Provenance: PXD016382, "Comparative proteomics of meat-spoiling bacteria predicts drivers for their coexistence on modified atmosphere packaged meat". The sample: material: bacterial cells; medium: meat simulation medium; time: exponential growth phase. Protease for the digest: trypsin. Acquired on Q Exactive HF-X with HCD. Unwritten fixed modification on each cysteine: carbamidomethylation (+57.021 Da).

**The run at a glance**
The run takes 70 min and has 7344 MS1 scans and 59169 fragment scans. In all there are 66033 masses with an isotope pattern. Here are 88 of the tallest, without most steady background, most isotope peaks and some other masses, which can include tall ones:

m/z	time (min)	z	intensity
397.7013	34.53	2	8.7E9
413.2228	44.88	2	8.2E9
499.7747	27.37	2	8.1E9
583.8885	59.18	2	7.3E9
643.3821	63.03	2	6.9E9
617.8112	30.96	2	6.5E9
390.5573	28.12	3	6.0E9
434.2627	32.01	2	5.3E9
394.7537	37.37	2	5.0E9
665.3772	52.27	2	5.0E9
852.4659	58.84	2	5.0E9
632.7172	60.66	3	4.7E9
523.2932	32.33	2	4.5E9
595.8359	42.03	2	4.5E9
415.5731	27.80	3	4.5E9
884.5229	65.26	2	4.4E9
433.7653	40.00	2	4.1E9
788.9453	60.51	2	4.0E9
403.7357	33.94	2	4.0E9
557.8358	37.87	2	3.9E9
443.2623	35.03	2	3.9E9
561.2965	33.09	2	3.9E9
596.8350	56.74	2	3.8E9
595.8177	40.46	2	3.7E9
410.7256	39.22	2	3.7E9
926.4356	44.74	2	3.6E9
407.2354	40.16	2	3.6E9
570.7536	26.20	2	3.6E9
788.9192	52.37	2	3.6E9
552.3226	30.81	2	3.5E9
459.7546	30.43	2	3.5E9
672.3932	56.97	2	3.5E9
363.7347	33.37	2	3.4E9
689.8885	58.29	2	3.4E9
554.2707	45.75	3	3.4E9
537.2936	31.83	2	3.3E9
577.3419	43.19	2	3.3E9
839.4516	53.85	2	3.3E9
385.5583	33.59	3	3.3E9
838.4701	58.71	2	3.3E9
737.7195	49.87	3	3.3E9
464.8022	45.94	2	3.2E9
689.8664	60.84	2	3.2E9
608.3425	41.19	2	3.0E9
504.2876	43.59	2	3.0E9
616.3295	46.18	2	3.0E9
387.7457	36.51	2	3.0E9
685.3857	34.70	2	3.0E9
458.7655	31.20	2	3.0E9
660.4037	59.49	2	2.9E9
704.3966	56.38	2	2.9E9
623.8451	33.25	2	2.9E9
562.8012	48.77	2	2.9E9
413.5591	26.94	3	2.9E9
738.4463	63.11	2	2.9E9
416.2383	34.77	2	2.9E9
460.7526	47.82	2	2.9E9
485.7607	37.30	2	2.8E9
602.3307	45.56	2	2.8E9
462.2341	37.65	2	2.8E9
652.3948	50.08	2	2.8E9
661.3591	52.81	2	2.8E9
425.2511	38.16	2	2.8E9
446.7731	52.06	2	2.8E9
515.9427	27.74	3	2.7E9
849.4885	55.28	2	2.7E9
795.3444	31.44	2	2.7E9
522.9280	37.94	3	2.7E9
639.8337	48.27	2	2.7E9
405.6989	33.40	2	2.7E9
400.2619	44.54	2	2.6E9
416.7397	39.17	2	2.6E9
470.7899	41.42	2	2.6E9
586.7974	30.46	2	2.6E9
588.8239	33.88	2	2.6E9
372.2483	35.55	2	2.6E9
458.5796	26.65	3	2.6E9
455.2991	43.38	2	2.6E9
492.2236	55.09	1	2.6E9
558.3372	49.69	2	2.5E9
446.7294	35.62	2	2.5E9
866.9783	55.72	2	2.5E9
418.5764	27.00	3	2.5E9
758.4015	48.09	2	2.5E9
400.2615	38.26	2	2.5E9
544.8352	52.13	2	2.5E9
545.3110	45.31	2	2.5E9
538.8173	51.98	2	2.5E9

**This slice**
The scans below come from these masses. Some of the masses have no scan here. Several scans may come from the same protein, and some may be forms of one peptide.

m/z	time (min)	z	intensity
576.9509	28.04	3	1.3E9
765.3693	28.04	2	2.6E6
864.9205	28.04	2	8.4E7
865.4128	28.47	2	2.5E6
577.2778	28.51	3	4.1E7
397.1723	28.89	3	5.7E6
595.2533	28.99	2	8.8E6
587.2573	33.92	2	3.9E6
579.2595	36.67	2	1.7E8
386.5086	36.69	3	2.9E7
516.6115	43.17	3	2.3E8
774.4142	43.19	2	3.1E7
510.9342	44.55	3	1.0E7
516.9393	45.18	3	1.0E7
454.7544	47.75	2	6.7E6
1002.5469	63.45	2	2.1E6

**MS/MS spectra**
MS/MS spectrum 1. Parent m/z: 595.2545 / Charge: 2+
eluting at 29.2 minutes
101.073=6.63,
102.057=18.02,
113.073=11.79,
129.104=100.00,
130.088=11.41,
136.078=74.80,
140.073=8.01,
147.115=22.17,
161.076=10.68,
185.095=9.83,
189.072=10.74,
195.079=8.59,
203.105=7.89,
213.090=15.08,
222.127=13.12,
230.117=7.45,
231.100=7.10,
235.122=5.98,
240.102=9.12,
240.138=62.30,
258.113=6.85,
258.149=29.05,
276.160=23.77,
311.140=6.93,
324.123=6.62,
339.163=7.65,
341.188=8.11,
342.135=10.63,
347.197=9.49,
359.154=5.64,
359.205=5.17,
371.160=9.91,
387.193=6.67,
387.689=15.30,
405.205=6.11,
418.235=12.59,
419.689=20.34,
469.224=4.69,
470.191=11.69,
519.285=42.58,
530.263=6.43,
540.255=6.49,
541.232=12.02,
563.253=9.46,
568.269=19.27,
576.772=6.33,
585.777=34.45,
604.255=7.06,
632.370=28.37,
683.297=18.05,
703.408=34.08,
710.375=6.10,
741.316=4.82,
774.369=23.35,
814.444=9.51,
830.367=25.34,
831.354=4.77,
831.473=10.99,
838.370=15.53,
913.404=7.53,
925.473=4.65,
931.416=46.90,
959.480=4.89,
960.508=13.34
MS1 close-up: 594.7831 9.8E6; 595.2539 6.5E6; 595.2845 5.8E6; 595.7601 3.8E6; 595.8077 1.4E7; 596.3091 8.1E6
Sequence: GMYPHYM(ox)M(ox)K (0.99)
From: Glutamine--fructose-6-phosphate aminotransferase [isomerizing] (glmS, A0A1D2L2N9)
What each peak is: y1-H2O 129.10 | y1-NH3 130.09 | immonium Y 136.08 | y1 147.12 | a2 161.08 | b2 189.07 | y5-CH4SO++ 339.16 | y5++ 371.16 | y6-CH4SO++ 387.69 | y6++ 419.69 | y4-CH4SO 540.26 | precursor-CH4SO++ 563.25 | y4 604.26 | y5 741.32 | y6-CH4SO 774.37 | y6 838.37
Probably mixed in: EKTFDYEEK, charge 2, m/z 594.78; its peaks: b2 258.15 | y2 276.16 | y3 405.21 | y4 568.27 | y5 683.30 | y6 830.37 | b7 913.40 | y7 931.42

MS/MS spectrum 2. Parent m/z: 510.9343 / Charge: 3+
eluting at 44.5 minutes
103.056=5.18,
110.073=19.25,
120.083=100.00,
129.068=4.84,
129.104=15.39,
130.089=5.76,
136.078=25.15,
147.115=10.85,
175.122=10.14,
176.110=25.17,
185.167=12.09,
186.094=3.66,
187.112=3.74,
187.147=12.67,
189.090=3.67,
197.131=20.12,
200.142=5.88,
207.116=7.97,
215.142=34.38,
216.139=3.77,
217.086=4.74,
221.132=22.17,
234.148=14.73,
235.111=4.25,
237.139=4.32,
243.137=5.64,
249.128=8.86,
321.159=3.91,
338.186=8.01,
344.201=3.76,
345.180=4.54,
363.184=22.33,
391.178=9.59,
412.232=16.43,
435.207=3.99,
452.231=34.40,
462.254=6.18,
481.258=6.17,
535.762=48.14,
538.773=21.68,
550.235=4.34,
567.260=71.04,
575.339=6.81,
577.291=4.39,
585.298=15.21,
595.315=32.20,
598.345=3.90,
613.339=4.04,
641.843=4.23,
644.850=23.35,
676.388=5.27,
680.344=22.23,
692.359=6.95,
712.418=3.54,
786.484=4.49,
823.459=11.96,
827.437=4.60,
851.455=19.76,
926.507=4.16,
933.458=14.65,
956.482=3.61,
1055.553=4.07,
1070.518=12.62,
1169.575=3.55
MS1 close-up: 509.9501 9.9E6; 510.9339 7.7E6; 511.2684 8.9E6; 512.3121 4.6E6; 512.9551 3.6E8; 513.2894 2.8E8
Sequence: FTIVHN(-nh3)GVIDNYR (0.70) / something unlisted (0.30)
From: Glutamine--fructose-6-phosphate aminotransferase [isomerizing] (glmS, A0A1D2L2N9), if the peptide is right
What each peak is: immonium H 110.07 | immonium F 120.08 | immonium Y 136.08 | y1 175.12 | internal-TI-CO 187.15 | internal-TI-H2O 197.13 | internal-TI 215.14 | a2 221.13 | internal-VH 237.14 | b2 249.13 | y2-NH3 321.16 | y2 338.19 | b3-H2O 344.20 | internal-VHN(-nh3)G 391.18 | y3-NH3 435.21 | y3 452.23 | y9++ 535.76 | y4-NH3 550.24 | y4 567.26 | y10++ 585.30 | b5 598.35 | y11++ 641.84 | y5 680.34 | y12++ 692.36 | a8 823.46 | b8 851.46 | y8 933.46 | y9 1070.52 | y10 1169.58

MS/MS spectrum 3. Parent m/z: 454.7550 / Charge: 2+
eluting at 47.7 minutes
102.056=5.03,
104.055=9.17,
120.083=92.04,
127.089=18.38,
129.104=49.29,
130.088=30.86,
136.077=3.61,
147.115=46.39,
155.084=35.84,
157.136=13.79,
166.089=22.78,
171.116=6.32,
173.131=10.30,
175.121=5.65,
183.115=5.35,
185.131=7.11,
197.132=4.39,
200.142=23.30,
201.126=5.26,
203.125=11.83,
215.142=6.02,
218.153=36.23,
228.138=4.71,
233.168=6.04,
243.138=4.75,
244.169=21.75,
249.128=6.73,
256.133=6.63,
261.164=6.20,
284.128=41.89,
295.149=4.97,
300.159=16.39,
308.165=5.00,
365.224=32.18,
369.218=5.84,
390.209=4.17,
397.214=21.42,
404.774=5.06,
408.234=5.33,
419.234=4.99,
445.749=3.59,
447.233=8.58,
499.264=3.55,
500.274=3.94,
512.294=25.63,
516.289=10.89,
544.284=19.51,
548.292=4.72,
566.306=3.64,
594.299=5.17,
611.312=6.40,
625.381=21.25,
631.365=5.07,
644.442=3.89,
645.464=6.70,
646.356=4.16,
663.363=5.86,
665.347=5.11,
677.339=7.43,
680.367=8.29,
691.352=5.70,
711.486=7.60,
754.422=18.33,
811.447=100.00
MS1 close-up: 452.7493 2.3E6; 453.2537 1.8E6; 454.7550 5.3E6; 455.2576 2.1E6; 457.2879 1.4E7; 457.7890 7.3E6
Sequence: PGELFFAK (0.99)
From: Glutamine--fructose-6-phosphate aminotransferase [isomerizing] (glmS, A0A1D2L2N9)
What each peak is: immonium E 102.06 | immonium F 120.08 | a2 127.09 | y1-H2O 129.10 | y1-NH3 130.09 | y1 147.12 | b2 155.08 | y2-H2O 200.14 | y2-NH3 201.13 | internal-EL-CO 215.14 | y2 218.15 | internal-LF-CO 233.17 | internal-EL 243.14 | a3 256.13 | internal-LF 261.16 | b3 284.13 | internal-FF 295.15 | internal-GEL 300.16 | y3 365.22 | a4 369.22 | internal-ELF 390.21 | b4 397.21 | internal-LFF 408.23 | precursor-H2O++ 445.75 | internal-GELF 447.23 | y4 512.29 | a5 516.29 | b5 544.28 | y5 625.38 | a6 663.36 | b6 691.35 | y6 754.42 | y7 811.45

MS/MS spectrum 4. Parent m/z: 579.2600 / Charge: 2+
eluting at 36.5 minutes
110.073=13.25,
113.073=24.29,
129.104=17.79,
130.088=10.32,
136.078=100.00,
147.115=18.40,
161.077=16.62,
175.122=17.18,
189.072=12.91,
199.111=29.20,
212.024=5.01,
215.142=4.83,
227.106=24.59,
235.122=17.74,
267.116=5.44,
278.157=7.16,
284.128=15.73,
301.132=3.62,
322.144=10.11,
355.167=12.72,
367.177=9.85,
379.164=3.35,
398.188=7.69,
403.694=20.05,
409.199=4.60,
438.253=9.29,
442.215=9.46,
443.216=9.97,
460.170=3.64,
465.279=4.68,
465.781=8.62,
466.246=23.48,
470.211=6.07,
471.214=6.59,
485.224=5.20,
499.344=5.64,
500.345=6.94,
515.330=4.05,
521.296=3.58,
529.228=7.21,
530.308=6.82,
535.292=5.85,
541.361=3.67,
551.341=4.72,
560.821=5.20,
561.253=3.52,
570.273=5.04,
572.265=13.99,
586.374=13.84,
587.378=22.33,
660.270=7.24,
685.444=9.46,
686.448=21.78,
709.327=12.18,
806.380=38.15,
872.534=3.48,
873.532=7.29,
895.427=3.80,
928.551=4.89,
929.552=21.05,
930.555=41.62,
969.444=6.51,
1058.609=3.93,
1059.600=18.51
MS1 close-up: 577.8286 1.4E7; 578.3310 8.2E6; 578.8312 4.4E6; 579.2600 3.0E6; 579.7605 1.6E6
Compared with scan 1, the neutral mass is about 31.99 Da lighter. Recurring here: that scan's b2 and y1. Moved by the same mass, divided by the ion's charge: that scan's y4 to 572.27, y5 to 709.33, y5++ to 355.17, y6 to 806.38, y6++ to 403.69.
Sequence: GMYPHYMMK (0.99)
From: Glutamine--fructose-6-phosphate aminotransferase [isomerizing] (glmS, A0A1D2L2N9)
What each peak is: immonium H 110.07 | y1-H2O 129.10 | y1-NH3 130.09 | immonium Y 136.08 | y1 147.12 | a2 161.08 | b2 189.07 | y2 278.16 | y5++ 355.17 | internal-YPH 398.19 | y6++ 403.69 | y3 409.20 | y7++ 485.22 | internal-MYPH 529.23 | internal-YPHY 561.25 | y4 572.27 | internal-PHYMM 660.27 | y5 709.33 | y6 806.38 | y7 969.44

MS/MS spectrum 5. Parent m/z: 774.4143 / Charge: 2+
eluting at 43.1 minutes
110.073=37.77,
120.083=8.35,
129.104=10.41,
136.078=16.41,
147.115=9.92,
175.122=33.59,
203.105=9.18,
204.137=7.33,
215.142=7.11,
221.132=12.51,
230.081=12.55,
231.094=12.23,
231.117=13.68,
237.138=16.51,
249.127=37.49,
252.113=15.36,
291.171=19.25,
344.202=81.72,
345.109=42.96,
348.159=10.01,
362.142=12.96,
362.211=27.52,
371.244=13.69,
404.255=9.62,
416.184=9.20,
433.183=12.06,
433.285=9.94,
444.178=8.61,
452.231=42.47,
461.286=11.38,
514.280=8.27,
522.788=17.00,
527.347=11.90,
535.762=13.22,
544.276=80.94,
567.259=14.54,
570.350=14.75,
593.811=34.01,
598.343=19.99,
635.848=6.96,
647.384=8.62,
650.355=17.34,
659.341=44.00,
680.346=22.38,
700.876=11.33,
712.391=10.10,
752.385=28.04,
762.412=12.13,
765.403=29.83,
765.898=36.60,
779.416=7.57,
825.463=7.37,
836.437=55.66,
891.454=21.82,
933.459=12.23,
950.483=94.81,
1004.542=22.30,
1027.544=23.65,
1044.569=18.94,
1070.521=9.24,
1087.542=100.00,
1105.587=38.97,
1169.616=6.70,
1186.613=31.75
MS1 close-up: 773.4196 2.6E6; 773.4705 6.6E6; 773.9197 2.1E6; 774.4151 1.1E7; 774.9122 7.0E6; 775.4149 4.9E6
Sequence: FTIVHNGVIDNYR (0.99)
From: Glutamine--fructose-6-phosphate aminotransferase [isomerizing] (glmS, A0A1D2L2N9)
What each peak is: immonium H 110.07 | immonium F 120.08 | immonium Y 136.08 | y1 175.12 | internal-TI 215.14 | a2 221.13 | b2-H2O 231.12 | internal-VH 237.14 | b2 249.13 | internal-HN 252.11 | b3-H2O 344.20 | b3 362.21 | a4 433.29 | y3 452.23 | b4 461.29 | y9-NH3++ 535.76 | y9++ 544.28 | y4 567.26 | a5 570.35 | y10++ 593.81 | b5 598.34 | y11++ 650.36 | y5 680.35 | y12++ 700.88 | b6 712.39 | b7-NH3 752.39 | precursor-H2O++ 765.40 | precursor-NH3++ 765.90 | y6 779.42 | y7 836.44 | y8-NH3 933.46 | y8 950.48 | y9-NH3 1070.52 | y9 1087.54 | y10 1186.61
Probably mixed in: DGGDVTLEDGSVISGK, charge 2, m/z 774.88; its peaks: y1 147.12 | y2 204.14 | b3 230.08 | y3 291.17 | b4 345.11 | y4 404.26 | b5 444.18 | y7 647.38 | y8 762.41 | y9 891.45 | y10 1004.54 | y11 1105.59

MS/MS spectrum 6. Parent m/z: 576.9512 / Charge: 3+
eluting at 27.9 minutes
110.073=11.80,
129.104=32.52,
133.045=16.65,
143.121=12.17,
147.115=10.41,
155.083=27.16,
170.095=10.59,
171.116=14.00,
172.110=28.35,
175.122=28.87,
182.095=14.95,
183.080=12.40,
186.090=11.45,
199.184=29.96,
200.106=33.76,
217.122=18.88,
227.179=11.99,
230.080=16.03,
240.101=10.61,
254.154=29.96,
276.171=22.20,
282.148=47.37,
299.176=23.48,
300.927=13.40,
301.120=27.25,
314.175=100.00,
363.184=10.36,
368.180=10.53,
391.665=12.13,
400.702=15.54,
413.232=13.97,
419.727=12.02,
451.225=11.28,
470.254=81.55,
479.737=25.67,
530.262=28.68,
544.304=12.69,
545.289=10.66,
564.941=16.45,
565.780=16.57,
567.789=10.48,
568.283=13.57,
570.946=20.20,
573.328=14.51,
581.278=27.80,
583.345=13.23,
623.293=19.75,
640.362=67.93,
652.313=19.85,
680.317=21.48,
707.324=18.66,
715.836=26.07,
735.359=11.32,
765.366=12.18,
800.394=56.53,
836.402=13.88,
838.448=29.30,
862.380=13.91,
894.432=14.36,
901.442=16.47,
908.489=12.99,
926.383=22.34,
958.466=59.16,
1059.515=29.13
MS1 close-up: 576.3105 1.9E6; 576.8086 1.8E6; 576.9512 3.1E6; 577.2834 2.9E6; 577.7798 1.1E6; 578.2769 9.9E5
Sequence: QAVANDATGTCGIGHTR (0.99)
From: Glutamine--fructose-6-phosphate aminotransferase [isomerizing] (glmS, A0A1D2L2N9)
What each peak is: immonium H 110.07 | immonium C(cam) 133.05 | internal-AV-CO 143.12 | internal-AV 171.12 | a2 172.11 | y1 175.12 | b2-H2O 182.10 | b2-NH3 183.08 | internal-AN 186.09 | b2 200.11 | internal-ND 230.08 | y2 276.17 | b3-NH3 282.15 | b3 299.18 | internal-AND 301.12 | y7++ 400.70 | y3 413.23 | y8++ 451.23 | y4 470.25 | y9++ 479.74 | y10++ 530.26 | y11++ 565.78 | precursor-H2O+++ 570.95 | b6-H2O 581.28 | y5 583.35 | y12++ 623.29 | y6 640.36 | b7-H2O 652.31 | y13++ 680.32 | y14-NH3++ 707.32 | y14++ 715.84 | y15++ 765.37 | y7 800.39 | y8 901.44 | y9 958.47 | y10 1059.52

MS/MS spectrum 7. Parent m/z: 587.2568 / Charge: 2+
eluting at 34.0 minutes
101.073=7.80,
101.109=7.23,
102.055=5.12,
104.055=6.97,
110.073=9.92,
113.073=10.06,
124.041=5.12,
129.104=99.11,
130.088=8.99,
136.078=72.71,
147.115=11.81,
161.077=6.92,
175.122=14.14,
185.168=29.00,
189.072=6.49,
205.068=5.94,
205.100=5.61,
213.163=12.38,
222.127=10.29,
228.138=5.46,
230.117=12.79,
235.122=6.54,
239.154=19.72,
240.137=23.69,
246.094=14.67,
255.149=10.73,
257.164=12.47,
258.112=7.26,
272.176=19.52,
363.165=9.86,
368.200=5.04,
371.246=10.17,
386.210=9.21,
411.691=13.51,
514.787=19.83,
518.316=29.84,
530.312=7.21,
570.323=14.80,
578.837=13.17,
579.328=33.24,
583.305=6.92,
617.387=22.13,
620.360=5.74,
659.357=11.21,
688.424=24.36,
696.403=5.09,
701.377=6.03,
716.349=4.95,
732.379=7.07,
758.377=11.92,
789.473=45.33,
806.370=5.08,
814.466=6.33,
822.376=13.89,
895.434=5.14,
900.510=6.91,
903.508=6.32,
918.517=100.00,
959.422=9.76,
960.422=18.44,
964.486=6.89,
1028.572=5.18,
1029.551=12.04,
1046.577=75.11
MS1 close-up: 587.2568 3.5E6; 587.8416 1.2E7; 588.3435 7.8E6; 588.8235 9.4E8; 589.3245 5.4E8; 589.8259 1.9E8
Compared with scan 1, the neutral mass is about 16.00 Da lighter. Recurring here: scan 1's b2 and y1. Shifted by that mass, divided by the ion's charge: that scan's y5++ to 363.17, y6 to 822.38, y6++ to 411.69.
Sequence: GMYPHYM(ox)MK (0.55) / GMYPHYMM(ox)K (0.45)
From: Glutamine--fructose-6-phosphate aminotransferase [isomerizing] (glmS, A0A1D2L2N9)
What each peak is (first sequence): immonium K 101.11 | immonium M 104.06 | immonium H 110.07 | y1-H2O 129.10 | y1-NH3 130.09 | immonium Y 136.08 | y1 147.12 | a2 161.08 | b2 189.07 | y5++ 363.17 | y6++ 411.69 | y6-CH4SO 758.38 | y6 822.38

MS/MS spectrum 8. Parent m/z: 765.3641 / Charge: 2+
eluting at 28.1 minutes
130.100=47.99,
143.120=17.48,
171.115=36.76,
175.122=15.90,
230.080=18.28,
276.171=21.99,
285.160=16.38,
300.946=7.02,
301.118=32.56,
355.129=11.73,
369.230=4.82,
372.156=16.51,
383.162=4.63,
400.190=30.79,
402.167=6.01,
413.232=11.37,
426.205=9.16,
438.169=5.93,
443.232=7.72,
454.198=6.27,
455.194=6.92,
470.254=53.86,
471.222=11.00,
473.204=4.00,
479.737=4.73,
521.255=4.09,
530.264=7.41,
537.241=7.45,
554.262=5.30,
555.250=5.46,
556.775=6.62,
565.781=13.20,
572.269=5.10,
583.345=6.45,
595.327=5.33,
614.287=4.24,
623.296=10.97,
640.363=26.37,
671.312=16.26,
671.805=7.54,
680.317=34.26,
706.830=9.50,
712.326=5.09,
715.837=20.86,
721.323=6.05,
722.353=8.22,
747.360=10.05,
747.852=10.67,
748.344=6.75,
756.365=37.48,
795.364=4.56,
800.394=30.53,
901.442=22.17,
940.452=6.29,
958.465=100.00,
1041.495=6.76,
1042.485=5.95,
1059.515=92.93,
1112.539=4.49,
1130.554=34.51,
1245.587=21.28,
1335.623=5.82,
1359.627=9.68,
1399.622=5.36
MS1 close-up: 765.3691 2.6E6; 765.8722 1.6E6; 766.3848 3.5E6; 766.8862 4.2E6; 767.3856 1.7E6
Compared with scan 6, the neutral mass is about 199.12 Da lighter. The two peak together, so the shorter may have broken off the longer in the ion source. Shared peaks include scan 6's y9, y9++, y10, y10++, y11++, y12++, y13++ and y14++.
Sequence: VANDATGTCGIGHTR (0.90)
From: Glutamine--fructose-6-phosphate aminotransferase [isomerizing] (glmS, A0A1D2L2N9)
What each peak is: a2 143.12 | b2 171.12 | y1 175.12 | internal-ND 230.08 | y2 276.17 | b3 285.16 | internal-AND 301.12 | internal-ANDA 372.16 | b4-NH3 383.16 | b4 400.19 | internal-NDAT 402.17 | y3 413.23 | a5 443.23 | b5-NH3 454.20 | y4 470.25 | b5 471.22 | y9++ 479.74 | y10-H2O++ 521.26 | y10++ 530.26 | b6-H2O 554.26 | b6-NH3 555.25 | y11-H2O++ 556.78 | y11++ 565.78 | y5 583.35 | y12-H2O++ 614.29 | y12++ 623.30 | y6 640.36 | y13-H2O++ 671.31 | y13-NH3++ 671.81 | y13++ 680.32 | y14-H2O++ 706.83 | y14++ 715.84 | precursor-H2O++ 756.37 | y7 800.39 | y8 901.44 | y9-H2O 940.45 | y9 958.47 | y10-H2O 1041.50 | y10-NH3 1042.49 | y10 1059.52 | y11-H2O 1112.54 | y11 1130.55 | y12 1245.59 | y13 1359.63

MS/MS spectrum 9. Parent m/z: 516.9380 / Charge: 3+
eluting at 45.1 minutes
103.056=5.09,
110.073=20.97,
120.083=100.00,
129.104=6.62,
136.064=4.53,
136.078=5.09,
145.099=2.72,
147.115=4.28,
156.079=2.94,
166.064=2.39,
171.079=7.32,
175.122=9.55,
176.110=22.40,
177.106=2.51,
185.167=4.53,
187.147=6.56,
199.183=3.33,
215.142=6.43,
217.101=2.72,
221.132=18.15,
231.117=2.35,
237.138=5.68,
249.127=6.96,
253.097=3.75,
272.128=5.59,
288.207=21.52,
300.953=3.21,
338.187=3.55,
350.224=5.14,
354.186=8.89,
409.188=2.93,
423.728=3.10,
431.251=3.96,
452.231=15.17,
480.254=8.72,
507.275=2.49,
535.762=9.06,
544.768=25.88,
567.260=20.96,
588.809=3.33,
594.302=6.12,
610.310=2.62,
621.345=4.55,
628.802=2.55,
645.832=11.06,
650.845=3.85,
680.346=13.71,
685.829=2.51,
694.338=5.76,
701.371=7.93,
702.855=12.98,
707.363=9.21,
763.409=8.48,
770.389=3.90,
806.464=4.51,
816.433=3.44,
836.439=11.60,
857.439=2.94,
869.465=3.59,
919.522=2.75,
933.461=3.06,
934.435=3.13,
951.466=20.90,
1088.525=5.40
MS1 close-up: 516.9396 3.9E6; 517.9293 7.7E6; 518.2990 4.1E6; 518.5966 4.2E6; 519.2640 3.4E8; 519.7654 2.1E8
Relative to scan 5, the neutral mass is about 0.98 Da heavier. The peaks in common include scan 5's b2, y1, y3, y4, y5 and y7. Moved by the same mass, divided by the ion's charge: scan 5's y8 to 951.47, y9 to 1088.53, y9++ to 544.77, y10++ to 594.30, y11++ to 650.85.
Sequence: FTIVHN(deam)GVIDNYR (0.99)
From: Glutamine--fructose-6-phosphate aminotransferase [isomerizing] (glmS, A0A1D2L2N9)
What each peak is: immonium H 110.07 | immonium F 120.08 | immonium Y 136.08 | y1 175.12 | internal-TI-CO 187.15 | internal-TI 215.14 | a2 221.13 | b2-H2O 231.12 | internal-VH 237.14 | b2 249.13 | internal-HN(deam) 253.10 | internal-N(deam)GV 272.13 | y2 338.19 | internal-IVH 350.22 | internal-VHN(deam)G 409.19 | y3 452.23 | y9-H2O++ 535.76 | y9++ 544.77 | y4 567.26 | y10++ 594.30 | y11++ 650.85 | y5 680.35 | y12++ 701.37 | b7 770.39 | y7 836.44 | b8 869.47 | y8-H2O 933.46 | y8-NH3 934.44 | y8 951.47 | y9 1088.53

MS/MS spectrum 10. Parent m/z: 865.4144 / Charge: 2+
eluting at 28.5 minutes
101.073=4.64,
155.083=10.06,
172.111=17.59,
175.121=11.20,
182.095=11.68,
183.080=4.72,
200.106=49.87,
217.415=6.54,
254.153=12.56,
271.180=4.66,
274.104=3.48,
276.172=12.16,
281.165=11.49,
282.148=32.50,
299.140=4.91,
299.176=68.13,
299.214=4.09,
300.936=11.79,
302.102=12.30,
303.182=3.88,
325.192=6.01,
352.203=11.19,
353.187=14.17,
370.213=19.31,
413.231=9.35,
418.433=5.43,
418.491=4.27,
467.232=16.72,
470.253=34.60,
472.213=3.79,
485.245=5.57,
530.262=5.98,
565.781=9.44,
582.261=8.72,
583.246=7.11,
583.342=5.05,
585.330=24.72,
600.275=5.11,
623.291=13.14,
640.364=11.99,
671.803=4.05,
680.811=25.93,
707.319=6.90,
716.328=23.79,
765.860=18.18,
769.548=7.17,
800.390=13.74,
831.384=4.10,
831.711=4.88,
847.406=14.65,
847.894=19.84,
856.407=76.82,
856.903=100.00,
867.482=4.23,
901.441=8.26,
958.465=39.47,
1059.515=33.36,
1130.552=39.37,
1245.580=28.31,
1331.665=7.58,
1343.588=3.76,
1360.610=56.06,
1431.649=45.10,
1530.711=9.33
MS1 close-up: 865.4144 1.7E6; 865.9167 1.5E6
Compared with scan 6, this peptide measures about 0.98 Da heavier. Shared peaks include that scan's y6, y7, y8, y9, y10, y10++, y11++ and y12++. Shifted by that mass, divided by the ion's charge: scan 6's y13++ to 680.81, y14++ to 716.33, y15++ to 765.86.
Sequence: QAVAN(deam)DATGTCGIGHTR (0.99)
From: Glutamine--fructose-6-phosphate aminotransferase [isomerizing] (glmS, A0A1D2L2N9)
What each peak is: a1 101.07 | a2 172.11 | y1 175.12 | b2-H2O 182.10 | b2-NH3 183.08 | b2 200.11 | a3 271.18 | y2 276.17 | b3-H2O 281.17 | b3-NH3 282.15 | b3 299.18 | internal-AN(deam)D 302.10 | b4-H2O 352.20 | b4-NH3 353.19 | b4 370.21 | y3 413.23 | b5-H2O 467.23 | y4 470.25 | b5 485.25 | y10++ 530.26 | y11++ 565.78 | b6-H2O 582.26 | b6-NH3 583.25 | y5 583.34 | b6 600.28 | y12++ 623.29 | y6 640.36 | y13-H2O++ 671.80 | y13++ 680.81 | y14-H2O++ 707.32 | y14++ 716.33 | y15++ 765.86 | y7 800.39 | precursor-H2O++ 856.41 | precursor-NH3++ 856.90 | y8 901.44 | y9 958.47 | y10 1059.52 | y11 1130.55 | y12 1245.58 | y13-NH3 1343.59 | y13 1360.61 | y14 1431.65 | y15 1530.71

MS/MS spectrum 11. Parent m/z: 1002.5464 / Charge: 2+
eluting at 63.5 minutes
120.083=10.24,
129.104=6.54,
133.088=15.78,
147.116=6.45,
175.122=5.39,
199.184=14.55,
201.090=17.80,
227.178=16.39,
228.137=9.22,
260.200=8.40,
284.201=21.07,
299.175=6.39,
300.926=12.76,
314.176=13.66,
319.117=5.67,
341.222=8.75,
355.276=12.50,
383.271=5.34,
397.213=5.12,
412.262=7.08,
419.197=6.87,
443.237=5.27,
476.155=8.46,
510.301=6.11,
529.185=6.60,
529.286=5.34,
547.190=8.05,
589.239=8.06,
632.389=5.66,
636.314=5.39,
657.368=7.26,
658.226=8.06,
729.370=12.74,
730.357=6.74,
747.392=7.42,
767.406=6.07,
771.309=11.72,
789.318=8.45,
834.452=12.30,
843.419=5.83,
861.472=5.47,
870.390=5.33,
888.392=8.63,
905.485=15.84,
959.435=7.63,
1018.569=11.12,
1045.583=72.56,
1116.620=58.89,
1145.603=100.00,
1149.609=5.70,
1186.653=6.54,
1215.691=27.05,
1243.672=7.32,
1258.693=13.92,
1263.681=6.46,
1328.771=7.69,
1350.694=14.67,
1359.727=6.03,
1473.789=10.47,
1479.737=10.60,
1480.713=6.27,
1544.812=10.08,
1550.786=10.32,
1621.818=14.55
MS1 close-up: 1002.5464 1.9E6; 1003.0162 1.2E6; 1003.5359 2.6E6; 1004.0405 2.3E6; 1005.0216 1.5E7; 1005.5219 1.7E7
Sequence: LIGVAAESNMLASDAMAVIK (0.99)
From: Glutamine--fructose-6-phosphate aminotransferase [isomerizing] (glmS, A0A1D2L2N9)
What each peak is: y1-H2O 129.10 | y1 147.12 | a2 199.18 | b2 227.18 | internal-GVA 228.14 | y2 260.20 | b3 284.20 | internal-GVAA 299.18 | internal-IGVA 341.22 | a4 355.28 | b4 383.27 | y6 632.39 | y8 834.45 | y9 905.49 | y10 1018.57 | y11 1149.61 | y13 1350.69 | y14 1479.74 | y15 1550.79 | y16 1621.82

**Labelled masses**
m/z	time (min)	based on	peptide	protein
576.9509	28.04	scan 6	QAVANDATGTCGIGHTR	glmS
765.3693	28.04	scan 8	VANDATGTCGIGHTR	glmS
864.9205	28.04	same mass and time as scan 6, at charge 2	QAVANDATGTCGIGHTR	glmS
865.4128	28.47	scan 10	QAVAN(deam)DATGTCGIGHTR	glmS
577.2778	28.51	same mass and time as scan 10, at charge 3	QAVAN(deam)DATGTCGIGHTR	glmS
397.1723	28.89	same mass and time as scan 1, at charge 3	GMYPHYM(ox)M(ox)K	glmS
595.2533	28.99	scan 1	GMYPHYM(ox)M(ox)K	glmS
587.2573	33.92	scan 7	GMYPHYM(ox)MK (site uncertain)	glmS
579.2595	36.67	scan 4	GMYPHYMMK	glmS
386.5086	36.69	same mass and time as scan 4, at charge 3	GMYPHYMMK	glmS
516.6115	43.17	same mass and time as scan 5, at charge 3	FTIVHNGVIDNYR	glmS
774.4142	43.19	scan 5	FTIVHNGVIDNYR	glmS
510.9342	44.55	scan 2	FTIVHN(-nh3)GVIDNYR (uncertain)	glmS, if the peptide is right
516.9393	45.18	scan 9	FTIVHN(deam)GVIDNYR	glmS
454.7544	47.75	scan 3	PGELFFAK	glmS
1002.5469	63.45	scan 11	LIGVAAESNMLASDAMAVIK	glmS

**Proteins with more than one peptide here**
- Scans 1, 3, 4, 5, 6, 7, 8, 9, 10 and 11: 6 peptides of Glutamine--fructose-6-phosphate aminotransferase [isomerizing] (glmS, A0A1D2L2N9). These scans cover residues 56-72, 94-106, 166-173, 179-198 and 247-255 of its 601 residues. Scan 2 may belong here too.